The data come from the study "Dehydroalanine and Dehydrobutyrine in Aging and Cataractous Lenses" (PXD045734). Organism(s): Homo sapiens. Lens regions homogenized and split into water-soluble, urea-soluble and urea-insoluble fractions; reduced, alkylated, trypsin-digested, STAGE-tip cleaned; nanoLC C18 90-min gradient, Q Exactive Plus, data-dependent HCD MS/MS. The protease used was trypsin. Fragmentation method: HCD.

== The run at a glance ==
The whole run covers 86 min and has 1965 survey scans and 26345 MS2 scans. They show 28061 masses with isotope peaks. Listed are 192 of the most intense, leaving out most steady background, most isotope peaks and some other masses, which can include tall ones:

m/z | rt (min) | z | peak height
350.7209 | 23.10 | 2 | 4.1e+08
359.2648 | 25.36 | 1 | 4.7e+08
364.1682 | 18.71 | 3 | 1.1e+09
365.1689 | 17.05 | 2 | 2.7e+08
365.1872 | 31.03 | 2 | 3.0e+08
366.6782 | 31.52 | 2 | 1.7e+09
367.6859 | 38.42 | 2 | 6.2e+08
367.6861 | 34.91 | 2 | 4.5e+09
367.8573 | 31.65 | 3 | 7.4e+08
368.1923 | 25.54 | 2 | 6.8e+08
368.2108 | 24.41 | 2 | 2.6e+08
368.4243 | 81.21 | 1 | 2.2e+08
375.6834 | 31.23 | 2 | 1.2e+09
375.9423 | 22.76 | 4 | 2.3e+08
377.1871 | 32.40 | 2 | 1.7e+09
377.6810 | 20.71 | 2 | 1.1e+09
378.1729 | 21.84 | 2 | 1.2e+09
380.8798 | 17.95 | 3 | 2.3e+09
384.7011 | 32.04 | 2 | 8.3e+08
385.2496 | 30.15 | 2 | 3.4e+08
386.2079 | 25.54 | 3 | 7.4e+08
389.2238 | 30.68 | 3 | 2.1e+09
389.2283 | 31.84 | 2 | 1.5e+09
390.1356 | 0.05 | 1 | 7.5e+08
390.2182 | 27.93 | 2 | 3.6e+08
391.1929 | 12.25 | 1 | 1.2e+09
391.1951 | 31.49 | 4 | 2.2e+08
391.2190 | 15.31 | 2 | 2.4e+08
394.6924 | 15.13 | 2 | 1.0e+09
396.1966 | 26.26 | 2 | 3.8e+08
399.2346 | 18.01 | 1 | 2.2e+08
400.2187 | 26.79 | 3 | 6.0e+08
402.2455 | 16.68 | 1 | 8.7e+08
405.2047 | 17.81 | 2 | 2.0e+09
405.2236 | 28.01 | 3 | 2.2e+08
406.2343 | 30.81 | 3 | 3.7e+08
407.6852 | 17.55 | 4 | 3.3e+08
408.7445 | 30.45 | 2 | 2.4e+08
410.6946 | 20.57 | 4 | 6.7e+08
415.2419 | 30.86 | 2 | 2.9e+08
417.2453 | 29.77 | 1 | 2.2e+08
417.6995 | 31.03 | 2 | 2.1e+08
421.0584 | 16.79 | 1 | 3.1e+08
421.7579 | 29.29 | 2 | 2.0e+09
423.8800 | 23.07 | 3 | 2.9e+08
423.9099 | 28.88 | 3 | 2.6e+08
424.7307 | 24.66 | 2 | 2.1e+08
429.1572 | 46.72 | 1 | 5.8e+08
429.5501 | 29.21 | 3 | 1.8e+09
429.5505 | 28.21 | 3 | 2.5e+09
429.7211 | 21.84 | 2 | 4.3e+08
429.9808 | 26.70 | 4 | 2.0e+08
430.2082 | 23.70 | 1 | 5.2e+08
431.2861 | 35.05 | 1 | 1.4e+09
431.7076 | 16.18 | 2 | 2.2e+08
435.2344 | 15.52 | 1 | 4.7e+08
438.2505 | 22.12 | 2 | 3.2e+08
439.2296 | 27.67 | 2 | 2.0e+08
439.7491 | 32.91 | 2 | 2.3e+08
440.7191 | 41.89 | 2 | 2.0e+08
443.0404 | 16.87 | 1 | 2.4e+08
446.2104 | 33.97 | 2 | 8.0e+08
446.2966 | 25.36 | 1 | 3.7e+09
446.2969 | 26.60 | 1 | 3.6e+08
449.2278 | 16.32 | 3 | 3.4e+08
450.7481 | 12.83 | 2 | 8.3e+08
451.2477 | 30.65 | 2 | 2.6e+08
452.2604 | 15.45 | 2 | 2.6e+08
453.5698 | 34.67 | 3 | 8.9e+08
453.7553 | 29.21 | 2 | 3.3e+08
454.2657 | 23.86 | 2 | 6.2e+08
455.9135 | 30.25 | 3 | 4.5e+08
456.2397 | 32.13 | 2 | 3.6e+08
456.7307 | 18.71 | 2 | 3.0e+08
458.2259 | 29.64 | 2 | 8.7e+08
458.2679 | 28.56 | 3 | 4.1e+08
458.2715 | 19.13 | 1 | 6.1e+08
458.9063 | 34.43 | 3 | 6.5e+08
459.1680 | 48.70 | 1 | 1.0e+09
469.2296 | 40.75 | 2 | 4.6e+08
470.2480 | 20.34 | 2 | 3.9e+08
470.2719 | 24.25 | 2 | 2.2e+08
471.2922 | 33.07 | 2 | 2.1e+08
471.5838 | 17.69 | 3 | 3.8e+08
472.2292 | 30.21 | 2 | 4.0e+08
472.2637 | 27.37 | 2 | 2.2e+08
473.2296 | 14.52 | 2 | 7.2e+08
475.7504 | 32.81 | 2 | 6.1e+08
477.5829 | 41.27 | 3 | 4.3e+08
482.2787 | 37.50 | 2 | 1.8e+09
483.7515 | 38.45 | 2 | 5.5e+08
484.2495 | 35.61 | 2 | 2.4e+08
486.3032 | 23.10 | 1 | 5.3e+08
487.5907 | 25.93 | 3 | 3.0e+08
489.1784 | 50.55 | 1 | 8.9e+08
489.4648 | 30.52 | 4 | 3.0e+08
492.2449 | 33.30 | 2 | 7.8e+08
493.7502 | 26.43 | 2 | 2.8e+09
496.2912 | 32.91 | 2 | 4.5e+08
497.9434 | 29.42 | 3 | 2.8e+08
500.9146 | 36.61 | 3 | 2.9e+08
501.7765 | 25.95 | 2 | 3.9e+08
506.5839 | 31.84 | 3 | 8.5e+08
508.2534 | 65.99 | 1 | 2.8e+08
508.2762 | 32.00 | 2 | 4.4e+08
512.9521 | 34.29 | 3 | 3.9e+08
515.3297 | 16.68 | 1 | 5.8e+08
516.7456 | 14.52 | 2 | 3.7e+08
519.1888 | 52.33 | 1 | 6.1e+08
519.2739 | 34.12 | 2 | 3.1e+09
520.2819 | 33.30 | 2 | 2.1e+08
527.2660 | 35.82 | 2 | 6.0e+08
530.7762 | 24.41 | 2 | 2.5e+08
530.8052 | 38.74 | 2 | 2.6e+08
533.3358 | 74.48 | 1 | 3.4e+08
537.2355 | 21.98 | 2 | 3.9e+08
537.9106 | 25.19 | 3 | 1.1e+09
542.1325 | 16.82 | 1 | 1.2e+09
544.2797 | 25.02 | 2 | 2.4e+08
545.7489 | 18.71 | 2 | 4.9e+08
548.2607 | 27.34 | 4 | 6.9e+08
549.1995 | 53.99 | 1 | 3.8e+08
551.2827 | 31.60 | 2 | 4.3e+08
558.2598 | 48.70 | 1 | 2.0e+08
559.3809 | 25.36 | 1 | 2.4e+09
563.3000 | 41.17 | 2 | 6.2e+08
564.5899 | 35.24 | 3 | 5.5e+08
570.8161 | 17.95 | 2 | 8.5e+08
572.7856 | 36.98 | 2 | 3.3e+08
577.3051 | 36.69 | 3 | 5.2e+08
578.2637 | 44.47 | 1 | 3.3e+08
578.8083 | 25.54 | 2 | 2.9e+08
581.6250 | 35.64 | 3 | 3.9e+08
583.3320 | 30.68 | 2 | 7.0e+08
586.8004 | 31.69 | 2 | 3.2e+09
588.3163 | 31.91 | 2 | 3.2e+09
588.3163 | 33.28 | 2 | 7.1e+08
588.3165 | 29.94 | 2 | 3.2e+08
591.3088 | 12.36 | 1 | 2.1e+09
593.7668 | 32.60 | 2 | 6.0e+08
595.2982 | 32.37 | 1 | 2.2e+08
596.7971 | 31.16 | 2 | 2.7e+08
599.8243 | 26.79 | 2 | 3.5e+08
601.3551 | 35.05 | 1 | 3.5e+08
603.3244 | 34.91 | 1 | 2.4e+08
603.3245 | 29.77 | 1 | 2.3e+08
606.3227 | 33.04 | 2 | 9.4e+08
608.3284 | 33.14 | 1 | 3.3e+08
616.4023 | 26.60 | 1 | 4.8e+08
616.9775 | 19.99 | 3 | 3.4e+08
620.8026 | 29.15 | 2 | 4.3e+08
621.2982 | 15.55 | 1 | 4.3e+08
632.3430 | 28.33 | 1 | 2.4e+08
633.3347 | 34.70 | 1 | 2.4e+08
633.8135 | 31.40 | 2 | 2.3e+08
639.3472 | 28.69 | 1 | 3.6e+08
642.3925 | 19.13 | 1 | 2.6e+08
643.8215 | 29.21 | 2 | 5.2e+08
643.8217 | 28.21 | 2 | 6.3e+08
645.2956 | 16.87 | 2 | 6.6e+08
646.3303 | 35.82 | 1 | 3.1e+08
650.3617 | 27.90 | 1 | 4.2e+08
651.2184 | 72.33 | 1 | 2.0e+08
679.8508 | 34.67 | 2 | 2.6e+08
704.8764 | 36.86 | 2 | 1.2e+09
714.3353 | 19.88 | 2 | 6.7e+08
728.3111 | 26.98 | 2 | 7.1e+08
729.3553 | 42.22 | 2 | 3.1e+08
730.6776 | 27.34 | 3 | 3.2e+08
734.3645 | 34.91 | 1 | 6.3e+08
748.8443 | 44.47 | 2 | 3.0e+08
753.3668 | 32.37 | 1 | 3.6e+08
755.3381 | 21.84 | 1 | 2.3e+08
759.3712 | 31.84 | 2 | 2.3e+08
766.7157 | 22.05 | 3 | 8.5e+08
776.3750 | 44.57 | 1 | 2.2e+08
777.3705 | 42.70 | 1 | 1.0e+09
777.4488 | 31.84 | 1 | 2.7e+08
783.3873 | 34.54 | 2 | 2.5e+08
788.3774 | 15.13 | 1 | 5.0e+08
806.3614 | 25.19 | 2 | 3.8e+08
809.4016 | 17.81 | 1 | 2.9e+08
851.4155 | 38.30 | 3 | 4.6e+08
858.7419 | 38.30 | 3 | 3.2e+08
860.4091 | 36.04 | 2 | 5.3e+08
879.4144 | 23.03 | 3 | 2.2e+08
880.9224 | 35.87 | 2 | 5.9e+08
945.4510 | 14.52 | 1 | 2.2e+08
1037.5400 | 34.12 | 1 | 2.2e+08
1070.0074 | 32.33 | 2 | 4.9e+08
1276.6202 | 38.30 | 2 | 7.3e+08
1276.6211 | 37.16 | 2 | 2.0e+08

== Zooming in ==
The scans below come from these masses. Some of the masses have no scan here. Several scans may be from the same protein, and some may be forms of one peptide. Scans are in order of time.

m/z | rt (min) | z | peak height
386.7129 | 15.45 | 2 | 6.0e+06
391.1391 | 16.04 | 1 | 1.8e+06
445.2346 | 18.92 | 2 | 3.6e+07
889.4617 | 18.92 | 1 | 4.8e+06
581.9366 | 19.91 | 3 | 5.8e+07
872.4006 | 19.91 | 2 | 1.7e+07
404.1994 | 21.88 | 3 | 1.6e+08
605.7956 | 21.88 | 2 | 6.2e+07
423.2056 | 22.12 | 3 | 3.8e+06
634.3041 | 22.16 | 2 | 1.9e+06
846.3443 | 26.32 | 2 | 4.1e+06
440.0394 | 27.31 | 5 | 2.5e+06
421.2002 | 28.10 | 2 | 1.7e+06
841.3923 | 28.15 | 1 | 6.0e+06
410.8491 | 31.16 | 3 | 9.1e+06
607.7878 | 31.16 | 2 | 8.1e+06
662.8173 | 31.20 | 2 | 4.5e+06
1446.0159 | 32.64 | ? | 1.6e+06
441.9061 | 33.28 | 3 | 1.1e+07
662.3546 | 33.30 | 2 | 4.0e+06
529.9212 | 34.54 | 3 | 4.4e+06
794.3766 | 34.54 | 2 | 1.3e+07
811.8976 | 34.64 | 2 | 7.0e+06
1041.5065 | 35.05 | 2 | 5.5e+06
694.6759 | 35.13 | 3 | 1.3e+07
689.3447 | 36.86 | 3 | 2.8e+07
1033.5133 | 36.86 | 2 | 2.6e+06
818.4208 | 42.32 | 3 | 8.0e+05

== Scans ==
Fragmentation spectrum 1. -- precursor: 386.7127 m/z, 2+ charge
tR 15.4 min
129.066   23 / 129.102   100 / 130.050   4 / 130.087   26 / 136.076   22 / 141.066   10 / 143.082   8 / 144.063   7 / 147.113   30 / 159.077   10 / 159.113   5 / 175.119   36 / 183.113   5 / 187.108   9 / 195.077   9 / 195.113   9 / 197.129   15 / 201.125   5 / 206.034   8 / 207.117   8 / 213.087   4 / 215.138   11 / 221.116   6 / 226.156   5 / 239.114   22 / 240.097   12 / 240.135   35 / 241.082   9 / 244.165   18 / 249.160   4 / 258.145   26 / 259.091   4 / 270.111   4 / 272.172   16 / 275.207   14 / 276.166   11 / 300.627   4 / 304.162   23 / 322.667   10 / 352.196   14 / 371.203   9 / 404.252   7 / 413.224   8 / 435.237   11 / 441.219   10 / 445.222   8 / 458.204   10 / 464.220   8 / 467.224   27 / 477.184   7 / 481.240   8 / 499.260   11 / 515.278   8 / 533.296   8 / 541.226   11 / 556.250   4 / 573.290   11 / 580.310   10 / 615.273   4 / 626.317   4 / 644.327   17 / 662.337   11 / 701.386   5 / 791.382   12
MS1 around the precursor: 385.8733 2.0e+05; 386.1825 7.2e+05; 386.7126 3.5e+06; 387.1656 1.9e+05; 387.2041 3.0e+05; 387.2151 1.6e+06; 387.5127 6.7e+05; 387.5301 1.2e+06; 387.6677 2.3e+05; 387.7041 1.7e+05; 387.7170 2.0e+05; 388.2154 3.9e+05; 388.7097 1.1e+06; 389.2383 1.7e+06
Top candidate: none found

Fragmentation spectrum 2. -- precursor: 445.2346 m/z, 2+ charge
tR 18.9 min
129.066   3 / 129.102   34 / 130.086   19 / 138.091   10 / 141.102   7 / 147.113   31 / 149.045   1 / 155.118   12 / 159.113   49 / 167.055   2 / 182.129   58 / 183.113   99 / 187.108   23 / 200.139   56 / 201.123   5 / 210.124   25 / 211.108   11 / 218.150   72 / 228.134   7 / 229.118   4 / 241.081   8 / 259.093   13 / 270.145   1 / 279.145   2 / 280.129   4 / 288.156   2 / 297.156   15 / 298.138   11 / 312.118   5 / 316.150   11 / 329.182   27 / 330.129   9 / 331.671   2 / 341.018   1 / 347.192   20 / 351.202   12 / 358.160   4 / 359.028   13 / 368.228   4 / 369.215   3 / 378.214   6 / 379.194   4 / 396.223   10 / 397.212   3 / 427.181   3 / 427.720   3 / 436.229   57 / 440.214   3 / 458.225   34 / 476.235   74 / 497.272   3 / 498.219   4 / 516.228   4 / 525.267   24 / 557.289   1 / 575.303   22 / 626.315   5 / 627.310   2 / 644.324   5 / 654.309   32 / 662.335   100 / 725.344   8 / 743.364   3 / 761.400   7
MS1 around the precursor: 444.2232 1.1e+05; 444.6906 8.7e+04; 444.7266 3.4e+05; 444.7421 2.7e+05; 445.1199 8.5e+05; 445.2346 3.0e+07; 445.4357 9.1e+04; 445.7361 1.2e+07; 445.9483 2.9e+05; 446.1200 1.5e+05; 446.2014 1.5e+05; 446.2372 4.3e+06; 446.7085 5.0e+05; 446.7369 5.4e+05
Top candidate: QVSVEEAK, probability 99%
Source protein: Ras-related protein Ral-A (RALA, P11233)
Assignments:
129.066   3 "?" / 129.102   34 "y_1-18" / 130.086   19 "y_1-17" / 138.091   10 "?" / 141.102   7 "?" / 147.113   31 "y_1" / 149.045   1 "?" / 155.118   12 "?" / 159.113   49 "internal VS-28" / 167.055   2 "?" / 182.129   58 "?" / 183.113   99 "?" / 187.108   23 "internal VS" / 200.139   56 "a_2" / 201.123   5 "y_2-17" / 210.124   25 "b_2-18" / 211.108   11 "b_2-17" / 218.150   72 "y_2" / 228.134   7 "b_2" / 229.118   4 "internal VE" / 241.081   8 "internal EE-18" / 259.093   13 "internal EE" / 270.145   1 "?" / 279.145   2 "?" / 280.129   4 "?" / 288.156   2 "y_5^2+" / 297.156   15 "b_3-18" / 298.138   11 "b_3-17" / 312.118   5 "internal EEA-18" / 316.150   11 "internal SVE" / 329.182   27 "y_3-18" / 330.129   9 "internal EEA" / 331.671   2 "y_6^2+" / 341.018   1 "?" / 347.192   20 "y_3" / 351.202   12 "?" / 358.160   4 "internal VEE" / 359.028   13 "?" / 368.228   4 "?" / 369.215   3 "?" / 378.214   6 "?" / 379.194   4 "?" / 396.223   10 "b_4-18" / 397.212   3 "b_4-17" / 427.181   3 "?" / 427.720   3 "?" / 436.229   57 "parent-18^2+" / 440.214   3 "?" / 458.225   34 "y_4-18" / 476.235   74 "y_4" / 497.272   3 "?" / 498.219   4 "?" / 516.228   4 "?" / 525.267   24 "b_5-18" / 557.289   1 "y_5-18" / 575.303   22 "y_5" / 626.315   5 "?" / 627.310   2 "?" / 644.324   5 "y_6-18" / 654.309   32 "b_6-18" / 662.335   100 "y_6" / 725.344   8 "b_7-18" / 743.364   3 "b_7" / 761.400   7 "y_7"

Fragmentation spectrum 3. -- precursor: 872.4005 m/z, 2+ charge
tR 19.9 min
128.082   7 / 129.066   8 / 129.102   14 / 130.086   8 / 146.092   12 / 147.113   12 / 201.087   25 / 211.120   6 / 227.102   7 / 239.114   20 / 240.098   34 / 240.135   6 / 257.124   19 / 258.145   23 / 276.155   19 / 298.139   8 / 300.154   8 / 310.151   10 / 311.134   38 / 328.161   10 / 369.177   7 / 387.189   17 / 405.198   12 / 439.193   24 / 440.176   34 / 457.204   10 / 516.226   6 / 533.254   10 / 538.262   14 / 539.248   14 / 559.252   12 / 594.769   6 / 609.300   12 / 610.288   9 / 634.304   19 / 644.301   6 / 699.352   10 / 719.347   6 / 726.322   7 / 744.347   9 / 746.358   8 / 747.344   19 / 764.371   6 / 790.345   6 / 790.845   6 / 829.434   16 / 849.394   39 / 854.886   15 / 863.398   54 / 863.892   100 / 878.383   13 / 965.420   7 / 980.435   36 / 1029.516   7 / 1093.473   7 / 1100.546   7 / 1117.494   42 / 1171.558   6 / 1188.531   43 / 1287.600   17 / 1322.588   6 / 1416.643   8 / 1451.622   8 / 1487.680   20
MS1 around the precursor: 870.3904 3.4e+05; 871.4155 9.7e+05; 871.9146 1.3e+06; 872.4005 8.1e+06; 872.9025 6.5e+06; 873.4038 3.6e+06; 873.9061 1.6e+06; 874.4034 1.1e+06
Top candidate: QQAEVAHMSQTQEEK, probability 99%
Source protein: Phakinin (BFSP2, Q13515)
Assignments:
128.082   7 "?" / 129.066   8 "?" / 129.102   14 "y_1-18" / 130.086   8 "y_1-17" / 146.092   12 "?" / 147.113   12 "y_1" / 201.087   25 "internal AE" / 211.120   6 "?" / 227.102   7 "?" / 239.114   20 "b_2-18" / 240.098   34 "b_2-17" / 240.135   6 "?" / 257.124   19 "b_2" / 258.145   23 "y_2-18" / 276.155   19 "y_2" / 298.139   8 "?" / 300.154   8 "internal AEV" / 310.151   10 "b_3-18" / 311.134   38 "b_3-17" / 328.161   10 "b_3" / 369.177   7 "?" / 387.189   17 "y_3-18" / 405.198   12 "y_3" / 439.193   24 "b_4-18" / 440.176   34 "b_4-17" / 457.204   10 "b_4" / 516.226   6 "y_4-17" / 533.254   10 "y_4" / 538.262   14 "b_5-18" / 539.248   14 "b_5-17" / 559.252   12 "y_9^2+" / 594.769   6 "y_10^2+" / 609.300   12 "b_6-18" / 610.288   9 "b_6-17" / 634.304   19 "y_5" / 644.301   6 "y_11^2+" / 699.352   10 "?" / 719.347   6 "?" / 726.322   7 "?" / 744.347   9 "y_13^2+" / 746.358   8 "b_7-18" / 747.344   19 "b_7-17" / 764.371   6 "b_7" / 790.345   6 "b_14-18^2+" / 790.845   6 "b_14-18^2+ M+1" / 829.434   16 "?" / 849.394   39 "y_7" / 854.886   15 "?" / 863.398   54 "parent-18^2+" / 863.892   100 "parent-17^2+" / 878.383   13 "b_8-17" / 965.420   7 "b_9-17" / 980.435   36 "y_8" / 1029.516   7 "?" / 1093.473   7 "b_10-17" / 1100.546   7 "?" / 1117.494   42 "y_9" / 1171.558   6 "?" / 1188.531   43 "y_10" / 1287.600   17 "y_11" / 1322.588   6 "b_12-17" / 1416.643   8 "y_12" / 1451.622   8 "b_13-17" / 1487.680   20 "y_13"

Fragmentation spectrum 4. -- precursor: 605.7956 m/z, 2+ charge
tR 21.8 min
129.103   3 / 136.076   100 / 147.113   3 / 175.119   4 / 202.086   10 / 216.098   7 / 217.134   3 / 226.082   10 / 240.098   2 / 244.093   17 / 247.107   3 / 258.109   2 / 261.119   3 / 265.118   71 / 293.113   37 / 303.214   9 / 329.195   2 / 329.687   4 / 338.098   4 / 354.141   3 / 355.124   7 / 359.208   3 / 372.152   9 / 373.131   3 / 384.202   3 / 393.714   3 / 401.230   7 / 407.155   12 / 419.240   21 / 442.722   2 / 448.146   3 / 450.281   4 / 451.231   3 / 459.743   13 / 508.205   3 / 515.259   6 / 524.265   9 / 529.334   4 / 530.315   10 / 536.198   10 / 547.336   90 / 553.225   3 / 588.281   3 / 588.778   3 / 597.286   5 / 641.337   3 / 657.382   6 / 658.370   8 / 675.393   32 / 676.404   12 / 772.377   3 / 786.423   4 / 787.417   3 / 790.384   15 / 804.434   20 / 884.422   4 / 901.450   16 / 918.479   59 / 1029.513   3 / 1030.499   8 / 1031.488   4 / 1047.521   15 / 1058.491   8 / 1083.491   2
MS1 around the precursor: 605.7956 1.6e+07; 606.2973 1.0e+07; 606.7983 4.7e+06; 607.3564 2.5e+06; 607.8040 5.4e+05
Top candidate: YENEQPFRK, probability 99%
Source protein: Phakinin (BFSP2, Q13515)
Assignments:
129.103   3 "y_1-18" / 136.076   100 "immonium Y" / 147.113   3 "y_1" / 175.119   4 "?" / 202.086   10 "?" / 216.098   7 "internal EN-28" / 217.134   3 "?" / 226.082   10 "internal EN-18" / 240.098   2 "internal EQ-18" / 244.093   17 "internal EN" / 247.107   3 "?" / 258.109   2 "internal EQ" / 261.119   3 "?" / 265.118   71 "a_2" / 293.113   37 "b_2" / 303.214   9 "y_2" / 329.195   2 "?" / 329.687   4 "y_5-17^2+" / 338.098   4 "?" / 354.141   3 "internal NEQ-18" / 355.124   7 "?" / 359.208   3 "?" / 372.152   9 "internal NEQ" / 373.131   3 "?" / 384.202   3 "?" / 393.714   3 "y_6-18^2+" / 401.230   7 "internal PFR" / 407.155   12 "b_3" / 419.240   21 "?" / 442.722   2 "?" / 448.146   3 "?" / 450.281   4 "y_3" / 451.231   3 "y_7-17^2+" / 459.743   13 "y_7^2+" / 508.205   3 "a_4" / 515.259   6 "y_8-18^2+" / 524.265   9 "y_8^2+" / 529.334   4 "?" / 530.315   10 "?" / 536.198   10 "b_4" / 547.336   90 "y_4" / 553.225   3 "?" / 588.281   3 "?" / 588.778   3 "?" / 597.286   5 "parent-17^2+" / 641.337   3 "?" / 657.382   6 "?" / 658.370   8 "y_5-17" / 675.393   32 "y_5" / 676.404   12 "?" / 772.377   3 "?" / 786.423   4 "y_6-18" / 787.417   3 "?" / 790.384   15 "?" / 804.434   20 "y_6" / 884.422   4 "?" / 901.450   16 "y_7-17" / 918.479   59 "y_7" / 1029.513   3 "y_8-18" / 1030.499   8 "y_8-17" / 1031.488   4 "?" / 1047.521   15 "y_8" / 1058.491   8 "?" / 1083.491   2 "?"

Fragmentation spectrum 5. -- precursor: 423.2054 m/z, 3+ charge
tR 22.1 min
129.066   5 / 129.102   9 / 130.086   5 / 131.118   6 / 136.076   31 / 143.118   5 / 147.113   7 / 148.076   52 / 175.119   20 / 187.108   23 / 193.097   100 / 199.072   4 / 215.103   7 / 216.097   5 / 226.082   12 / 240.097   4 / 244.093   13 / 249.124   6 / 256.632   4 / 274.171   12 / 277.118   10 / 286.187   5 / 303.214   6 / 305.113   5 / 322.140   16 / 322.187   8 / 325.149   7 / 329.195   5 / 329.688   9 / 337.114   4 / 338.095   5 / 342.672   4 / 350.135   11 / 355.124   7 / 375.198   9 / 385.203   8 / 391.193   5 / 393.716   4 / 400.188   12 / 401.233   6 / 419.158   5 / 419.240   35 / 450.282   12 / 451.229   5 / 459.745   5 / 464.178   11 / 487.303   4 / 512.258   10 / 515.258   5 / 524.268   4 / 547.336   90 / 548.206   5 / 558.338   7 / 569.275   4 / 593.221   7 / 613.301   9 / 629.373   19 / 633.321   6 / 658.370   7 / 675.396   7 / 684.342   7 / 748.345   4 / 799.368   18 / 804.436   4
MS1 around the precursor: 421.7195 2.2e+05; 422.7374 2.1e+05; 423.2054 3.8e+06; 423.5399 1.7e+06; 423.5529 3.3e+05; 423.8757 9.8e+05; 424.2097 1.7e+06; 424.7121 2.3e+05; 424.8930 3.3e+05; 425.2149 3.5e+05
Compared with scan 4, the neutral mass is about 57.02 Da heavier. The peaks in common include that scan's y_1, y_2, y_3, y_4, y_5, y_6, y_7^2+ and y_8^2+. Moved by the same mass: scan 4's b_2 to 350.135, b_3 to 464.178, b_4 to 593.221.
Top candidate: (cam)-YENEQPFRK, probability 90%
Source protein: Phakinin (BFSP2, Q13515)
Assignments:
129.066   5 "?" / 129.102   9 "y_1-18" / 130.086   5 "y_1-17" / 131.118   6 "?" / 136.076   31 "immonium Y" / 143.118   5 "?" / 147.113   7 "y_1" / 148.076   52 "?" / 175.119   20 "?" / 187.108   23 "?" / 193.097   100 "a_1" / 199.072   4 "?" / 215.103   7 "?" / 216.097   5 "internal EN-28" / 226.082   12 "internal EN-18" / 240.097   4 "?" / 244.093   13 "internal EN" / 249.124   6 "?" / 256.632   4 "?" / 274.171   12 "y_4^2+" / 277.118   10 "?" / 286.187   5 "y_2-17" / 303.214   6 "y_2" / 305.113   5 "?" / 322.140   16 "a_2" / 322.187   8 "?" / 325.149   7 "?" / 329.195   5 "?" / 329.688   9 "y_5-17^2+" / 337.114   4 "?" / 338.095   5 "?" / 342.672   4 "?" / 350.135   11 "b_2" / 355.124   7 "?" / 375.198   9 "?" / 385.203   8 "?" / 391.193   5 "?" / 393.716   4 "y_6-18^2+" / 400.188   12 "?" / 401.233   6 "internal PFR" / 419.158   5 "?" / 419.240   35 "?" / 450.282   12 "y_3" / 451.229   5 "y_7-17^2+" / 459.745   5 "y_7^2+" / 464.178   11 "b_3" / 487.303   4 "?" / 512.258   10 "?" / 515.258   5 "y_8-18^2+" / 524.268   4 "y_8^2+" / 547.336   90 "y_4" / 548.206   5 "?" / 558.338   7 "?" / 569.275   4 "?" / 593.221   7 "b_4" / 613.301   9 "?" / 629.373   19 "?" / 633.321   6 "?" / 658.370   7 "y_5-17" / 675.396   7 "y_5" / 684.342   7 "?" / 748.345   4 "?" / 799.368   18 "?" / 804.436   4 "y_6"

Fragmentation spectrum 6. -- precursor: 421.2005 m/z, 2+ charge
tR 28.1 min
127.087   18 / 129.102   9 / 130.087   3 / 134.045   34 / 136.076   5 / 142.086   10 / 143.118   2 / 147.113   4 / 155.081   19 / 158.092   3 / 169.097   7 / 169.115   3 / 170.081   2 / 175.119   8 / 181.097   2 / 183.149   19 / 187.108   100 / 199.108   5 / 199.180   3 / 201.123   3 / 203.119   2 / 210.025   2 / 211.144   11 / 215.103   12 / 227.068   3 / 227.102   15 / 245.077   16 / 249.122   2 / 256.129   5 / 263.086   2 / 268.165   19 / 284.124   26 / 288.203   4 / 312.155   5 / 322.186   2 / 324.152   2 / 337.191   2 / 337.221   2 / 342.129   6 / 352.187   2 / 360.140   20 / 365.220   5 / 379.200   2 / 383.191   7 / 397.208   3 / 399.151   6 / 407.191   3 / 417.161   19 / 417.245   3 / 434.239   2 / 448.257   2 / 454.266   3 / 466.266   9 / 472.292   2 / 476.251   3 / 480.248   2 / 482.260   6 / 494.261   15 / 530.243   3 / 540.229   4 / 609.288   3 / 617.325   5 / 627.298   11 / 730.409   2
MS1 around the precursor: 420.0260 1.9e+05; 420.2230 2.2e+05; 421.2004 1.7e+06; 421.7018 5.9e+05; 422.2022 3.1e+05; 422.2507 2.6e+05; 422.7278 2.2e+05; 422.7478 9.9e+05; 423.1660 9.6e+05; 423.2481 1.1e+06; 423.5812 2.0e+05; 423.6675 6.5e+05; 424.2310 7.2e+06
Top candidate: DVPLGPED, probability 99%
Source protein: Neurofascin (NFASC, O94856)
Assignments:
127.087   18 "internal GP-28" / 129.102   9 "?" / 130.087   3 "?" / 134.045   34 "y_1" / 136.076   5 "?" / 142.086   10 "?" / 143.118   2 "?" / 147.113   4 "?" / 155.081   19 "internal GP" / 158.092   3 "?" / 169.097   7 "?" / 169.115   3 "?" / 170.081   2 "?" / 175.119   8 "?" / 181.097   2 "?" / 183.149   19 "internal PL-28" / 187.108   100 "a_2" / 199.108   5 "internal PE-28" / 199.180   3 "?" / 201.123   3 "?" / 203.119   2 "?" / 210.025   2 "?" / 211.144   11 "internal PL" / 215.103   12 "b_2" / 227.068   3 "?" / 227.102   15 "internal PE" / 245.077   16 "y_2-18" / 249.122   2 "?" / 256.129   5 "?" / 263.086   2 "y_2" / 268.165   19 "internal PLG" / 284.124   26 "internal GPE" / 288.203   4 "?" / 312.155   5 "b_3" / 322.186   2 "?" / 324.152   2 "?" / 337.191   2 "?" / 337.221   2 "?" / 342.129   6 "y_3-18" / 352.187   2 "?" / 360.140   20 "y_3" / 365.220   5 "internal PLGP" / 379.200   2 "?" / 383.191   7 "?" / 397.208   3 "internal LGPE" / 399.151   6 "y_4-18" / 407.191   3 "?" / 417.161   19 "y_4" / 417.245   3 "?" / 434.239   2 "?" / 448.257   2 "?" / 454.266   3 "a_5" / 466.266   9 "?" / 472.292   2 "?" / 476.251   3 "?" / 480.248   2 "?" / 482.260   6 "b_5" / 494.261   15 "internal PLGPE" / 530.243   3 "y_5" / 540.229   4 "?" / 609.288   3 "y_6-18" / 617.325   5 "?" / 627.298   11 "y_6" / 730.409   2 "?"

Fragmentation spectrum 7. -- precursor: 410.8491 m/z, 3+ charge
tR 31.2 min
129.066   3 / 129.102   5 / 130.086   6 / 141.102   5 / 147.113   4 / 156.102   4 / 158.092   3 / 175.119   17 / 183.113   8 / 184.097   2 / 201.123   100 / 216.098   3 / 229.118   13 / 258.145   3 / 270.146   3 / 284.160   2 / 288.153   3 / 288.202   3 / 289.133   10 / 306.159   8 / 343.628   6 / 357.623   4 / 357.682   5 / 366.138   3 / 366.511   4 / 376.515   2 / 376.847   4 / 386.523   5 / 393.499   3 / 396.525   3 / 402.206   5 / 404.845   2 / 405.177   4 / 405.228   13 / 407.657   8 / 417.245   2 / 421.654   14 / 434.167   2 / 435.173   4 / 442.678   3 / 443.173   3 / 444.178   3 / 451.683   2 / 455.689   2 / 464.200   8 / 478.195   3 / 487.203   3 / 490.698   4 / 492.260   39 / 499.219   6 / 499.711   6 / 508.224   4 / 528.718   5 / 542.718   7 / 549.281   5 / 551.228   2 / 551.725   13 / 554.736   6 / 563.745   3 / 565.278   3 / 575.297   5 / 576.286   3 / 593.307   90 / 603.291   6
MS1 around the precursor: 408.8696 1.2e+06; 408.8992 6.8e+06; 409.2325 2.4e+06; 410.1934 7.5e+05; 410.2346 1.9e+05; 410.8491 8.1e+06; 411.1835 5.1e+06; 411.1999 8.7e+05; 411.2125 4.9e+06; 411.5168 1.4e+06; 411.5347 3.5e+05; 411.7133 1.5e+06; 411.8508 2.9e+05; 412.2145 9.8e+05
Top candidate: none found

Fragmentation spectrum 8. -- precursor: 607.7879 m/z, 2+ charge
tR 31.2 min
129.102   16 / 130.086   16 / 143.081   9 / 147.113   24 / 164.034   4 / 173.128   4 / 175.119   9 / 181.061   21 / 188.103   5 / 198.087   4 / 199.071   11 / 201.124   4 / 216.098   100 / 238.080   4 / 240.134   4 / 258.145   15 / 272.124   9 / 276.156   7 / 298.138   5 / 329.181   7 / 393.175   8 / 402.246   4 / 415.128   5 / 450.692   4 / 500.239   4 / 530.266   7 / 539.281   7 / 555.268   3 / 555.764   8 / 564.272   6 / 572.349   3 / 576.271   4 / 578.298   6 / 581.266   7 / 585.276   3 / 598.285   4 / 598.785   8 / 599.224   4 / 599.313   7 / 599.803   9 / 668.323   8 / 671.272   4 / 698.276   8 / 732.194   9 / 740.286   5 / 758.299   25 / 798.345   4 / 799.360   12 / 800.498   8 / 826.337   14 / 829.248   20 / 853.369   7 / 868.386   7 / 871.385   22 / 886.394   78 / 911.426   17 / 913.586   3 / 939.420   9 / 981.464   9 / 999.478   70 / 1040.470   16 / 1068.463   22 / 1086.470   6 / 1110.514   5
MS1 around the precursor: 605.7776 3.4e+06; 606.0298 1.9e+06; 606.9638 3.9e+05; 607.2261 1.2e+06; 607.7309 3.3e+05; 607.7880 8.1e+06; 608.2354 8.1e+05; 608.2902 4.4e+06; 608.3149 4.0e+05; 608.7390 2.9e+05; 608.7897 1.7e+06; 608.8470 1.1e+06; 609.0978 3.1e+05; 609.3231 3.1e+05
Top candidate: SQISMEQLEK plus a sodium ion in place of a proton (+21.982 Da), site not determined, probability 90%
Source protein: Carbonic anhydrase 14 (CA14, Q9ULX7)
Assignments:
129.102   16 "y_1-18" / 130.086   16 "y_1-17" / 143.081   9 "?" / 147.113   24 "y_1" / 164.034   4 "?" / 173.128   4 "internal IS-28" / 175.119   9 "?" / 181.061   21 "?" / 188.103   5 "a_2" / 198.087   4 "b_2-18" / 199.071   11 "b_2-17" / 201.124   4 "internal IS" / 216.098   100 "b_2" / 238.080   4 "?" / 240.134   4 "?" / 258.145   15 "y_2-18" / 272.124   9 "?" / 276.156   7 "y_2" / 298.138   5 "?" / 329.181   7 "b_3" / 393.175   8 "internal E(na)QL" / 402.246   4 "?" / 415.128   5 "?" / 450.692   4 "?" / 500.239   4 "y_8^2+" / 530.266   7 "?" / 539.281   7 "?" / 555.268   3 "y_9-18^2+" / 555.764   8 "y_9-17^2+" / 564.272   6 "y_9^2+" / 572.349   3 "?" / 576.271   4 "?" / 578.298   6 "?" / 581.266   7 "?" / 585.276   3 "?" / 598.285   4 "?" / 598.785   8 "parent-18^2+" / 599.224   4 "?" / 599.313   7 "?" / 599.803   9 "?" / 668.323   8 "y_5" / 671.272   4 "?" / 698.276   8 "b_6" / 732.194   9 "?" / 740.286   5 "?" / 758.299   25 "?" / 798.345   4 "a_7" / 799.360   12 "y_6" / 800.498   8 "?" / 826.337   14 "b_7" / 829.248   20 "?" / 853.369   7 "?" / 868.386   7 "y_7-18" / 871.385   22 "?" / 886.394   78 "y_7" / 911.426   17 "a_8" / 913.586   3 "?" / 939.420   9 "b_8" / 981.464   9 "y_8-18" / 999.478   70 "y_8" / 1040.470   16 "a_9" / 1068.463   22 "b_9" / 1086.470   6 "?" / 1110.514   5 "y_9-17"

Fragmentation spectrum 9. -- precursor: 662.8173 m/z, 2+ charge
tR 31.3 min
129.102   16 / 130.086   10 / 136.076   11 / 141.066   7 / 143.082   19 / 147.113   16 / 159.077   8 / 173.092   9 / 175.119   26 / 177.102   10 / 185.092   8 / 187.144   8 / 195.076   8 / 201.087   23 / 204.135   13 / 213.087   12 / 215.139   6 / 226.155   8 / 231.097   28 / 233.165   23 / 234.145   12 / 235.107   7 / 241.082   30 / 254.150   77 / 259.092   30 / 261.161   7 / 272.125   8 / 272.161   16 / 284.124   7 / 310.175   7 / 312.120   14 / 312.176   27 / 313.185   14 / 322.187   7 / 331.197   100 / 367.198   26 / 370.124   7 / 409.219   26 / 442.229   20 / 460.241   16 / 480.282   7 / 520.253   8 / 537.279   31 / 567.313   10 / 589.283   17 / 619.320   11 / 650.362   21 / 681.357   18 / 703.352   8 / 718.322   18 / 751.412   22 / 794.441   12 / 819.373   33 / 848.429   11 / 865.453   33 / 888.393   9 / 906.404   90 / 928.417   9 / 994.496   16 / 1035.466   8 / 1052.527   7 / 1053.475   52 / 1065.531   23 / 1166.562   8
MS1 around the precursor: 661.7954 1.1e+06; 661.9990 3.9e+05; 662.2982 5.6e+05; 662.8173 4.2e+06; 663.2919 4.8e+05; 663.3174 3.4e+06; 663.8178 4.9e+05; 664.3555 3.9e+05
Top candidate: GTLFSTEEEPSK, probability 99%
Source protein: Carbonic anhydrase 14 (CA14, Q9ULX7)
Assignments:
129.102   16 "y_1-18" / 130.086   10 "y_1-17" / 136.076   11 "?" / 141.066   7 "b_2-18" / 143.082   19 "?" / 147.113   16 "y_1" / 159.077   8 "b_2" / 173.092   9 "?" / 175.119   26 "?" / 177.102   10 "?" / 185.092   8 "internal PS" / 187.144   8 "internal TL-28" / 195.076   8 "?" / 201.087   23 "?" / 204.135   13 "?" / 213.087   12 "internal TE-18" / 215.139   6 "internal TL" / 226.155   8 "?" / 231.097   28 "internal TE" / 233.165   23 "internal LF-28" / 234.145   12 "y_2" / 235.107   7 "internal FS" / 241.082   30 "internal EE-18" / 254.150   77 "b_3-18" / 259.092   30 "internal EE" / 261.161   7 "internal LF" / 272.125   8 "?" / 272.161   16 "b_3" / 284.124   7 "?" / 310.175   7 "?" / 312.120   14 "?" / 312.176   27 "?" / 313.185   14 "y_3-18" / 322.187   7 "?" / 331.197   100 "y_3" / 367.198   26 "?" / 370.124   7 "?" / 409.219   26 "?" / 442.229   20 "y_4-18" / 460.241   16 "y_4" / 480.282   7 "?" / 520.253   8 "?" / 537.279   31 "?" / 567.313   10 "?" / 589.283   17 "y_5" / 619.320   11 "?" / 650.362   21 "?" / 681.357   18 "?" / 703.352   8 "?" / 718.322   18 "y_6" / 751.412   22 "?" / 794.441   12 "?" / 819.373   33 "y_7" / 848.429   11 "?" / 865.453   33 "?" / 888.393   9 "y_8-18" / 906.404   90 "y_8" / 928.417   9 "?" / 994.496   16 "?" / 1035.466   8 "y_9-18" / 1052.527   7 "?" / 1053.475   52 "y_9" / 1065.531   23 "?" / 1166.562   8 "y_10"

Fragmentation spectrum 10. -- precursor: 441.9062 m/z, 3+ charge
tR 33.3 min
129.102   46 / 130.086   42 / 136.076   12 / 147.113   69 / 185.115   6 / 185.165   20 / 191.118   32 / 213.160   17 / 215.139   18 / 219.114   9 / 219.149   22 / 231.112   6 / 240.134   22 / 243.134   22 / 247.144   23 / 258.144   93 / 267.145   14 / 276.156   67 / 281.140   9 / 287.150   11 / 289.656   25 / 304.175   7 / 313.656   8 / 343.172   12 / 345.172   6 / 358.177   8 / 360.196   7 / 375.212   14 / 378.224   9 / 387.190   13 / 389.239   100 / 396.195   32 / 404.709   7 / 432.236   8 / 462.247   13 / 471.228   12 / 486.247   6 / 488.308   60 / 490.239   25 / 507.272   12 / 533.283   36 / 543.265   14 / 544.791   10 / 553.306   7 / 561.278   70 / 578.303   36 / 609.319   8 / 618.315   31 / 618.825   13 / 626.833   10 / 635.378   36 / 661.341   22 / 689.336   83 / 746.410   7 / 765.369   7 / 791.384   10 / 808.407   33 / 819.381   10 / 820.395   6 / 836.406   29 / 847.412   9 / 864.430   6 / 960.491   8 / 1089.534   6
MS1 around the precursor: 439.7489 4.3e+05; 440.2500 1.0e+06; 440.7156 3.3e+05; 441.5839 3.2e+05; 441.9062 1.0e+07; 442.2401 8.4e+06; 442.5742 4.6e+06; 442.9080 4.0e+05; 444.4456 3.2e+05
Top candidate: AFRGEQFVLEK, probability 99%
Source protein: Beta-crystallin B3 (CRYBB3, P26998)
Assignments:
129.102   46 "y_1-18" / 130.086   42 "y_1-17" / 136.076   12 "?" / 147.113   69 "y_1" / 185.115   6 "?" / 185.165   20 "internal VL-28" / 191.118   32 "a_2" / 213.160   17 "internal VL" / 215.139   18 "internal LE-28" / 219.114   9 "b_2" / 219.149   22 "internal FV-28" / 231.112   6 "?" / 240.134   22 "?" / 243.134   22 "internal LE" / 247.144   23 "internal FV" / 258.144   93 "y_2-18" / 267.145   14 "?" / 276.156   67 "y_2" / 281.140   9 "b_5^2+" / 287.150   11 "?" / 289.656   25 "?" / 304.175   7 "internal FR" / 313.656   8 "?" / 343.172   12 "internal RGE" / 345.172   6 "b_6^2+" / 358.177   8 "?" / 360.196   7 "?" / 375.212   14 "b_3" / 378.224   9 "?" / 387.190   13 "?" / 389.239   100 "y_3" / 396.195   32 "?" / 404.709   7 "?" / 432.236   8 "b_4" / 462.247   13 "?" / 471.228   12 "internal RGEQ" / 486.247   6 "?" / 488.308   60 "y_4" / 490.239   25 "internal FRGE" / 507.272   12 "?" / 533.283   36 "a_5" / 543.265   14 "b_5-18" / 544.791   10 "y_9-17^2+" / 553.306   7 "y_9^2+" / 561.278   70 "b_5" / 578.303   36 "?" / 609.319   8 "?" / 618.315   31 "?" / 618.825   13 "?" / 626.833   10 "y_10^2+" / 635.378   36 "y_5" / 661.341   22 "a_6" / 689.336   83 "b_6" / 746.410   7 "y_6-17" / 765.369   7 "?" / 791.384   10 "?" / 808.407   33 "a_7" / 819.381   10 "b_7-17" / 820.395   6 "?" / 836.406   29 "b_7" / 847.412   9 "?" / 864.430   6 "?" / 960.491   8 "?" / 1089.534   6 "?"

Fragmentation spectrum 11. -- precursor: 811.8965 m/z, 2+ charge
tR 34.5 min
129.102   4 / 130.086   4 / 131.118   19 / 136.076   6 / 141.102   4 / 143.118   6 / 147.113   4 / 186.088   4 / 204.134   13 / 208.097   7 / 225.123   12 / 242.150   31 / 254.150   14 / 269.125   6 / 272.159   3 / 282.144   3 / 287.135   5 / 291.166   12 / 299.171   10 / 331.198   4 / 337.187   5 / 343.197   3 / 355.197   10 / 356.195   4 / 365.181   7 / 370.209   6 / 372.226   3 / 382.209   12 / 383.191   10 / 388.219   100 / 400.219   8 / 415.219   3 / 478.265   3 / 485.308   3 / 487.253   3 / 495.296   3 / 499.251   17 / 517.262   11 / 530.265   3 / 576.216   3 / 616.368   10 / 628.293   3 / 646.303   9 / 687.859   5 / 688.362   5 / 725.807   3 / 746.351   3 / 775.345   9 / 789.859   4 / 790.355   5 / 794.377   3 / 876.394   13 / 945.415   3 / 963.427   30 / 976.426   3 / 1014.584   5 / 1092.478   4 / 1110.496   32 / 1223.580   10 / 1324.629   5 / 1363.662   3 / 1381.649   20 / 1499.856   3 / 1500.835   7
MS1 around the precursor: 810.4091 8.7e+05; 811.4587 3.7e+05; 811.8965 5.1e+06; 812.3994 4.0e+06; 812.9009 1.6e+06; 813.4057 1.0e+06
Top candidate: none found

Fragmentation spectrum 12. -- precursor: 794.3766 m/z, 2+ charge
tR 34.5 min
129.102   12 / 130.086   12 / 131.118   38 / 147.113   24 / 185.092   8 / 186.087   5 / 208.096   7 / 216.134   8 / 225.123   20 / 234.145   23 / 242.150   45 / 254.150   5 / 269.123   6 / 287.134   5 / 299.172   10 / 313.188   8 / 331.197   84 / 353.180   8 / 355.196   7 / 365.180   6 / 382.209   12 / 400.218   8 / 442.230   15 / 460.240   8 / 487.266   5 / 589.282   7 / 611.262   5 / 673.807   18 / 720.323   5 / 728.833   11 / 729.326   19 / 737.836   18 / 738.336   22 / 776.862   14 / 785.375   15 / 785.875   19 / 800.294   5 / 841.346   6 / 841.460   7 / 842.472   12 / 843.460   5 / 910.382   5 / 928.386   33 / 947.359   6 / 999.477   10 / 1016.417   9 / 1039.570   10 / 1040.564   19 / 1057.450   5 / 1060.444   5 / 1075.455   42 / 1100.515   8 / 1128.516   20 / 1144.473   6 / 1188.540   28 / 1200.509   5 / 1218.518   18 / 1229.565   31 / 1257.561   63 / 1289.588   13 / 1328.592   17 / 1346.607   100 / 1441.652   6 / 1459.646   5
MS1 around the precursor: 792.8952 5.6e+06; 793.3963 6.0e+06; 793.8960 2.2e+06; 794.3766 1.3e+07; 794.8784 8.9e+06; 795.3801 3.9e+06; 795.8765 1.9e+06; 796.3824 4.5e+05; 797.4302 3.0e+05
Against scan 9, this peptide measures about 263.12 Da heavier. Shared peaks include that scan's y_1, y_2, y_3, y_4 and y_5.
Top candidate: LQGTLFSTEEEPSK with a sodium ion in place of a proton (+21.982 Da); the site is not settled, probability 90%
Source protein: Carbonic anhydrase 14 (CA14, Q9ULX7)
Assignments:
129.102   12 "y_1-18" / 130.086   12 "y_1-17" / 131.118   38 "?" / 147.113   24 "y_1" / 185.092   8 "internal PS" / 186.087   5 "internal QG" / 208.096   7 "?" / 216.134   8 "y_2-18" / 225.123   20 "b_2-17" / 234.145   23 "y_2" / 242.150   45 "b_2" / 254.150   5 "?" / 269.123   6 "internal QGT-18" / 287.134   5 "internal QGT" / 299.172   10 "b_3" / 313.188   8 "y_3-18" / 331.197   84 "y_3" / 353.180   8 "?" / 355.196   7 "?" / 365.180   6 "?" / 382.209   12 "b_4-18" / 400.218   8 "b_4" / 442.230   15 "y_4-18" / 460.240   8 "y_4" / 487.266   5 "?" / 589.282   7 "y_5" / 611.262   5 "?" / 673.807   18 "y_12^2+" / 720.323   5 "?" / 728.833   11 "y_13-18^2+" / 729.326   19 "y_13-17^2+" / 737.836   18 "y_13^2+" / 738.336   22 "y_13^2+ M+1" / 776.862   14 "?" / 785.375   15 "parent-18^2+" / 785.875   19 "parent-18^2+ M+1" / 800.294   5 "?" / 841.346   6 "?" / 841.460   7 "?" / 842.472   12 "?" / 843.460   5 "?" / 910.382   5 "y_8-18" / 928.386   33 "y_8" / 947.359   6 "?" / 999.477   10 "b_9" / 1016.417   9 "?" / 1039.570   10 "?" / 1040.564   19 "?" / 1057.450   5 "y_9-18" / 1060.444   5 "?" / 1075.455   42 "y_9" / 1100.515   8 "a_10" / 1128.516   20 "b_10" / 1144.473   6 "?" / 1188.540   28 "y_10" / 1200.509   5 "?" / 1218.518   18 "?" / 1229.565   31 "a_11" / 1257.561   63 "b_11" / 1289.588   13 "y_11" / 1328.592   17 "y_12-18" / 1346.607   100 "y_12" / 1441.652   6 "b_13" / 1459.646   5 "?"

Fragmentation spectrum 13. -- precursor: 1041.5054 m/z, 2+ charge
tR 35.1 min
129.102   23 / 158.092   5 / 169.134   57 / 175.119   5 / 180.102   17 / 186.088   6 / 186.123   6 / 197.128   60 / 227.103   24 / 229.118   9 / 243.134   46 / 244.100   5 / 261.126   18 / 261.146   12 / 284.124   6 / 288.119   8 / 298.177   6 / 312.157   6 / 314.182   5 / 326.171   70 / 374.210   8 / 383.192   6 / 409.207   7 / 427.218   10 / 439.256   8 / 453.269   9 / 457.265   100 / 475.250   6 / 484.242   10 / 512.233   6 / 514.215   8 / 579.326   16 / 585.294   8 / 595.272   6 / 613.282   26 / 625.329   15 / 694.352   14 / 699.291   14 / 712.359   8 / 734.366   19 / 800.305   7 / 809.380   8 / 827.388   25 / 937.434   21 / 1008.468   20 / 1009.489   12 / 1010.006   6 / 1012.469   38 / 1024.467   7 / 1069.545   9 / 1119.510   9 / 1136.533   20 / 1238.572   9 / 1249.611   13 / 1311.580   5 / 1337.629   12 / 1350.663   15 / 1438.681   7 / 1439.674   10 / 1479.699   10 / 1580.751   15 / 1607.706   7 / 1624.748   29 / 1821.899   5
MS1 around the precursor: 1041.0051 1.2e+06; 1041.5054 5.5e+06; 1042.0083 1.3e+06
Top candidate: LM(ox)LQTETIQAGADDFKER, probability 90%
Source protein: Phakinin (BFSP2, Q13515)
Assignments:
129.102   23 "?" / 158.092   5 "y_1-17" / 169.134   57 "?" / 175.119   5 "y_1" / 180.102   17 "?" / 186.088   6 "?" / 186.123   6 "?" / 197.128   60 "b_2-64" / 227.103   24 "?" / 229.118   9 "?" / 243.134   46 "?" / 244.100   5 "?" / 261.126   18 "b_2" / 261.146   12 "?" / 284.124   6 "?" / 288.119   8 "?" / 298.177   6 "?" / 312.157   6 "?" / 314.182   5 "?" / 326.171   70 "?" / 374.210   8 "b_3" / 383.192   6 "?" / 409.207   7 "?" / 427.218   10 "?" / 439.256   8 "?" / 453.269   9 "?" / 457.265   100 "?" / 475.250   6 "?" / 484.242   10 "?" / 512.233   6 "?" / 514.215   8 "?" / 579.326   16 "y_4" / 585.294   8 "?" / 595.272   6 "?" / 613.282   26 "?" / 625.329   15 "?" / 694.352   14 "y_5" / 699.291   14 "?" / 712.359   8 "?" / 734.366   19 "?" / 800.305   7 "?" / 809.380   8 "y_6" / 827.388   25 "?" / 937.434   21 "y_8" / 1008.468   20 "y_9" / 1009.489   12 "?" / 1010.006   6 "?" / 1012.469   38 "?" / 1024.467   7 "?" / 1069.545   9 "?" / 1119.510   9 "y_10-17" / 1136.533   20 "y_10" / 1238.572   9 "?" / 1249.611   13 "y_11" / 1311.580   5 "?" / 1337.629   12 "?" / 1350.663   15 "y_12" / 1438.681   7 "?" / 1439.674   10 "?" / 1479.699   10 "y_13" / 1580.751   15 "y_14" / 1607.706   7 "?" / 1624.748   29 "?" / 1821.899   5 "y_16"

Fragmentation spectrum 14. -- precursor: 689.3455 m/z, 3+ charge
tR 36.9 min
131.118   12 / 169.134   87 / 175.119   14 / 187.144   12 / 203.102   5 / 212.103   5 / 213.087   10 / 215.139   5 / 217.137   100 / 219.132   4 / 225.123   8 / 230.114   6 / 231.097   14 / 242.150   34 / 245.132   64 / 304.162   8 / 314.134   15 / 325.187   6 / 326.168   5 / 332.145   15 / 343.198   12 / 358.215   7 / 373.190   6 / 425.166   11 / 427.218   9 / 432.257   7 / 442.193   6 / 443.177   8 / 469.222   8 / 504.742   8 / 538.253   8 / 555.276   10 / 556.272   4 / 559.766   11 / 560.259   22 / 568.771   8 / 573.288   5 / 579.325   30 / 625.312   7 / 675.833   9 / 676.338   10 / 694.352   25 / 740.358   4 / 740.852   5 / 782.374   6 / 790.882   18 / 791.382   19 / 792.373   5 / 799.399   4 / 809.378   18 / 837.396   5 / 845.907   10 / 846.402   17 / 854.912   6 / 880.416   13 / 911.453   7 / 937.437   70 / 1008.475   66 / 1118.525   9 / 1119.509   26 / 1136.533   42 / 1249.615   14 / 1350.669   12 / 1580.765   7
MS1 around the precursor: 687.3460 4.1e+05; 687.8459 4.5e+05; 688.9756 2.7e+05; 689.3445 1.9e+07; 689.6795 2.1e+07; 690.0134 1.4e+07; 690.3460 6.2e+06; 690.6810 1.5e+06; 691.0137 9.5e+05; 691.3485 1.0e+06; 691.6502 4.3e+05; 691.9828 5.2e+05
Against scan 13, the neutral mass is about 15.98 Da lighter. Recurring here: scan 13's y_5, y_6, y_8, y_9, y_10, y_11, y_12 and y_14.
Top candidate: LMLQTETIQAGADDFKER, probability 99%
Source protein: Phakinin (BFSP2, Q13515)
Assignments:
131.118   12 "?" / 169.134   87 "?" / 175.119   14 "y_1" / 187.144   12 "internal TI-28" / 203.102   5 "internal TE-28" / 212.103   5 "internal QT-18" / 213.087   10 "internal TE-18" / 215.139   5 "internal TI" / 217.137   100 "a_2" / 219.132   4 "?" / 225.123   8 "?" / 230.114   6 "internal QT" / 231.097   14 "internal TE" / 242.150   34 "internal LQ" / 245.132   64 "b_2" / 304.162   8 "y_2" / 314.134   15 "internal TET-18" / 325.187   6 "internal LQT-18" / 326.168   5 "?" / 332.145   15 "internal TET" / 343.198   12 "internal LQT" / 358.215   7 "b_3" / 373.190   6 "internal MLQ" / 425.166   11 "?" / 427.218   9 "?" / 432.257   7 "y_3" / 442.193   6 "?" / 443.177   8 "?" / 469.222   8 "y_8^2+" / 504.742   8 "y_9^2+" / 538.253   8 "?" / 555.276   10 "?" / 556.272   4 "?" / 559.766   11 "y_10-18^2+" / 560.259   22 "y_10-17^2+" / 568.771   8 "y_10^2+" / 573.288   5 "?" / 579.325   30 "y_4" / 625.312   7 "y_11^2+" / 675.833   9 "y_12^2+" / 676.338   10 "y_5-18" / 694.352   25 "y_5" / 740.358   4 "y_13^2+" / 740.852   5 "?" / 782.374   6 "y_14-17^2+" / 790.882   18 "y_14^2+" / 791.382   19 "y_14^2+ M+1" / 792.373   5 "?" / 799.399   4 "b_7-18" / 809.378   18 "y_6" / 837.396   5 "?" / 845.907   10 "y_15-18^2+" / 846.402   17 "y_15-17^2+" / 854.912   6 "y_15^2+" / 880.416   13 "y_7" / 911.453   7 "y_16^2+" / 937.437   70 "y_8" / 1008.475   66 "y_9" / 1118.525   9 "y_10-18" / 1119.509   26 "y_10-17" / 1136.533   42 "y_10" / 1249.615   14 "y_11" / 1350.669   12 "y_12" / 1580.765   7 "y_14"

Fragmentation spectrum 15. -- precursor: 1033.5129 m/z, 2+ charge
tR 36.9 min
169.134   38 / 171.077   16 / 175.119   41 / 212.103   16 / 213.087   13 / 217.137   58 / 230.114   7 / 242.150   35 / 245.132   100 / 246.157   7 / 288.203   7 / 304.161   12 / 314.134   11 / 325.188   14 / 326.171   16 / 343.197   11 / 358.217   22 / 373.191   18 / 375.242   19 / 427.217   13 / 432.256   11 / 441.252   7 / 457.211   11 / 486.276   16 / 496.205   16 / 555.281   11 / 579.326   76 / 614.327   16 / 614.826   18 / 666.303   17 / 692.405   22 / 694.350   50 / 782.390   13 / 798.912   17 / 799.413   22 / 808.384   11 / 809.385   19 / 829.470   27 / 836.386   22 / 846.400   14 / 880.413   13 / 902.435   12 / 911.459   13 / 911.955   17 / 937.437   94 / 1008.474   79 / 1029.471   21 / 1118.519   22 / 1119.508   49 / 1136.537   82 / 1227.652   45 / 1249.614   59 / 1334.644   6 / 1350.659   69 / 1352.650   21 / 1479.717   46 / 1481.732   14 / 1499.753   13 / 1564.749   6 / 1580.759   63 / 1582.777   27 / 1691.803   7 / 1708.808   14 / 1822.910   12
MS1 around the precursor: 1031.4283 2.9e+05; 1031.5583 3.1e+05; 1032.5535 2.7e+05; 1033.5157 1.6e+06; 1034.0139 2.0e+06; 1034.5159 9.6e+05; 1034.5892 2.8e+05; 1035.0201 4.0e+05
Same neutral mass as scan 14, in a different charge state and at about the same time. Shared peaks include that scan's y_7, y_8, y_9, y_10, y_11, y_12, y_14 and y_16^2+.
Top candidate: LMLQTETIQAGADDFKER, probability 99%
Source protein: Phakinin (BFSP2, Q13515)
Assignments:
169.134   38 "?" / 171.077   16 "?" / 175.119   41 "y_1" / 212.103   16 "internal QT-18" / 213.087   13 "?" / 217.137   58 "a_2" / 230.114   7 "internal QT" / 242.150   35 "internal LQ" / 245.132   100 "b_2" / 246.157   7 "?" / 288.203   7 "?" / 304.161   12 "y_2" / 314.134   11 "?" / 325.188   14 "internal LQT-18" / 326.171   16 "?" / 343.197   11 "internal LQT" / 358.217   22 "b_3" / 373.191   18 "internal MLQ" / 375.242   19 "?" / 427.217   13 "?" / 432.256   11 "y_3" / 441.252   7 "?" / 457.211   11 "?" / 486.276   16 "b_4" / 496.205   16 "?" / 555.281   11 "?" / 579.326   76 "y_4" / 614.327   16 "?" / 614.826   18 "?" / 666.303   17 "?" / 692.405   22 "?" / 694.350   50 "y_5" / 782.390   13 "?" / 798.912   17 "?" / 799.413   22 "b_7-18" / 808.384   11 "?" / 809.385   19 "y_6" / 829.470   27 "?" / 836.386   22 "?" / 846.400   14 "y_15-17^2+" / 880.413   13 "y_7" / 902.435   12 "y_16-18^2+" / 911.459   13 "y_16^2+" / 911.955   17 "y_16^2+ M+1" / 937.437   94 "y_8" / 1008.474   79 "y_9" / 1029.471   21 "?" / 1118.519   22 "y_10-18" / 1119.508   49 "y_10-17" / 1136.537   82 "y_10" / 1227.652   45 "?" / 1249.614   59 "y_11" / 1334.644   6 "?" / 1350.659   69 "y_12" / 1352.650   21 "?" / 1479.717   46 "y_13" / 1481.732   14 "?" / 1499.753   13 "?" / 1564.749   6 "?" / 1580.759   63 "y_14" / 1582.777   27 "?" / 1691.803   7 "y_15-17" / 1708.808   14 "y_15" / 1822.910   12 "?"

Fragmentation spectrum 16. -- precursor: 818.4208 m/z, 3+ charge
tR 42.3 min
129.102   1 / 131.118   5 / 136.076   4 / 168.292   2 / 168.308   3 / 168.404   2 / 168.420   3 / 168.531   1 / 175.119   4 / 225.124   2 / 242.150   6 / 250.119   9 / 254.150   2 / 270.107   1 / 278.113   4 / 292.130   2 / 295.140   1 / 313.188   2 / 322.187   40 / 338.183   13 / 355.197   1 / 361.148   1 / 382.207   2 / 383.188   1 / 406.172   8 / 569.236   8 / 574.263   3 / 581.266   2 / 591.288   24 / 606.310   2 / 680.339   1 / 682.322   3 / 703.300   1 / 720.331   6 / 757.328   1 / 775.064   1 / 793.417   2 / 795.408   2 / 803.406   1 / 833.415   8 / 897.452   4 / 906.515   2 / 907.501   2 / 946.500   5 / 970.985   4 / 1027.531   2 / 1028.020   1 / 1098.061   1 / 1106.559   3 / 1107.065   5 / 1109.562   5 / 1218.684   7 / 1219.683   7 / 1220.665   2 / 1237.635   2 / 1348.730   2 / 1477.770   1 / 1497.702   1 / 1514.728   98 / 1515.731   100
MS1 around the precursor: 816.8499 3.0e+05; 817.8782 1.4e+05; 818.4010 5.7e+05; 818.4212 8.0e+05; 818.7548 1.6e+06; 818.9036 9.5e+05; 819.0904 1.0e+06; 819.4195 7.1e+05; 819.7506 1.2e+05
Top candidate: LQGTLFSTEEEPSKLLVQN(deam)YR, probability 80%; else LQGTLFSTEEEPSKLLVQ(deam)NYR, probability 10%
Source protein: Carbonic anhydrase 14 (CA14, Q9ULX7)
Assignments (first sequence):
129.102   1 "?" / 131.118   5 "?" / 136.076   4 "immonium Y" / 168.292   2 "?" / 168.308   3 "?" / 168.404   2 "?" / 168.420   3 "?" / 168.531   1 "?" / 175.119   4 "y_1" / 225.124   2 "b_2-17" / 242.150   6 "b_2" / 250.119   9 "?" / 254.150   2 "?" / 270.107   1 "?" / 278.113   4 "?" / 292.130   2 "?" / 295.140   1 "?" / 313.188   2 "?" / 322.187   40 "?" / 338.183   13 "y_2" / 355.197   1 "?" / 361.148   1 "?" / 382.207   2 "b_4-18" / 383.188   1 "b_4-17" / 406.172   8 "?" / 569.236   8 "?" / 574.263   3 "?" / 581.266   2 "y_4" / 591.288   24 "?" / 606.310   2 "?" / 680.339   1 "y_5" / 682.322   3 "?" / 703.300   1 "?" / 720.331   6 "?" / 757.328   1 "?" / 775.064   1 "?" / 793.417   2 "y_6" / 795.408   2 "?" / 803.406   1 "y_13^2+" / 833.415   8 "?" / 897.452   4 "y_15^2+" / 906.515   2 "y_7" / 907.501   2 "?" / 946.500   5 "?" / 970.985   4 "y_16^2+" / 1027.531   2 "y_17^2+" / 1028.020   1 "?" / 1098.061   1 "y_19-17^2+" / 1106.559   3 "y_19^2+" / 1107.065   5 "y_19^2+ M+1" / 1109.562   5 "?" / 1218.684   7 "y_10" / 1219.683   7 "y_10 M+1" / 1220.665   2 "?" / 1237.635   2 "?" / 1348.730   2 "?" / 1477.770   1 "?" / 1497.702   1 "?" / 1514.728   98 "?" / 1515.731   100 "?"

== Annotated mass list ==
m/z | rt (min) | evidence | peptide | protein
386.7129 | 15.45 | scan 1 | unknown | -
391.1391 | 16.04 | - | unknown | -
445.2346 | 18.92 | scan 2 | QVSVEEAK | RALA
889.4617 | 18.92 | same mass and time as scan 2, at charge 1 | QVSVEEAK | RALA
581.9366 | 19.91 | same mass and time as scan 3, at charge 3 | QQAEVAHMSQTQEEK | BFSP2
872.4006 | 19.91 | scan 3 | QQAEVAHMSQTQEEK | BFSP2
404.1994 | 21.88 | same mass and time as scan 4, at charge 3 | YENEQPFRK | BFSP2
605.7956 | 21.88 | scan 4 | YENEQPFRK | BFSP2
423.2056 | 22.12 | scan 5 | (cam)-YENEQPFRK | BFSP2
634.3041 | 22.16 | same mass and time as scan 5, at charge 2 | (cam)-YENEQPFRK | BFSP2
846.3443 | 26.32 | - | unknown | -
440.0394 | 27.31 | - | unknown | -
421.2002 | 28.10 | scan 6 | DVPLGPED | NFASC
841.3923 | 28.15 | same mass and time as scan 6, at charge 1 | DVPLGPED | NFASC
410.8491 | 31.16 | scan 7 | unknown | -
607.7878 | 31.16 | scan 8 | SQISMEQLEK with a sodium ion in place of a proton (+21.982 Da) (unlocalised) | CA14
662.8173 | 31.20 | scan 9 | GTLFSTEEEPSK | CA14
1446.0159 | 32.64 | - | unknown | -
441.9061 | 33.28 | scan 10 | AFRGEQFVLEK | CRYBB3
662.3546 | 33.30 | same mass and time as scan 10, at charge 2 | AFRGEQFVLEK | CRYBB3
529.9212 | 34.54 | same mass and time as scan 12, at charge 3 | LQGTLFSTEEEPSK with a sodium ion in place of a proton (+21.982 Da) (unlocalised) | CA14
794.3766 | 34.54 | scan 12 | LQGTLFSTEEEPSK + a sodium ion in place of a proton (+21.982 Da) (site open) | CA14
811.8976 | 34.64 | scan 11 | unknown | -
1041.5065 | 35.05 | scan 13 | LM(ox)LQTETIQAGADDFKER | BFSP2
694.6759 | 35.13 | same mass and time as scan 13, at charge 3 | LM(ox)LQTETIQAGADDFKER | BFSP2
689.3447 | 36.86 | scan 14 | LMLQTETIQAGADDFKER | BFSP2
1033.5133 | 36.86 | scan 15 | LMLQTETIQAGADDFKER | BFSP2
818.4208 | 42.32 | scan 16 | LQGTLFSTEEEPSKLLVQN(deam)YR (site uncertain) | CA14

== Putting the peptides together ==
- Scans 3, 4, 5, 13, 14 and 15: 3 peptides of Phakinin (BFSP2, Q13515). These scans cover residues 174-200 and 298-312 of its 415 residues.
- Scans 8, 9, 12 and 16: 4 peptides of Carbonic anhydrase 14 (CA14, Q9ULX7). These scans cover residues 234-264 of its 337 residues.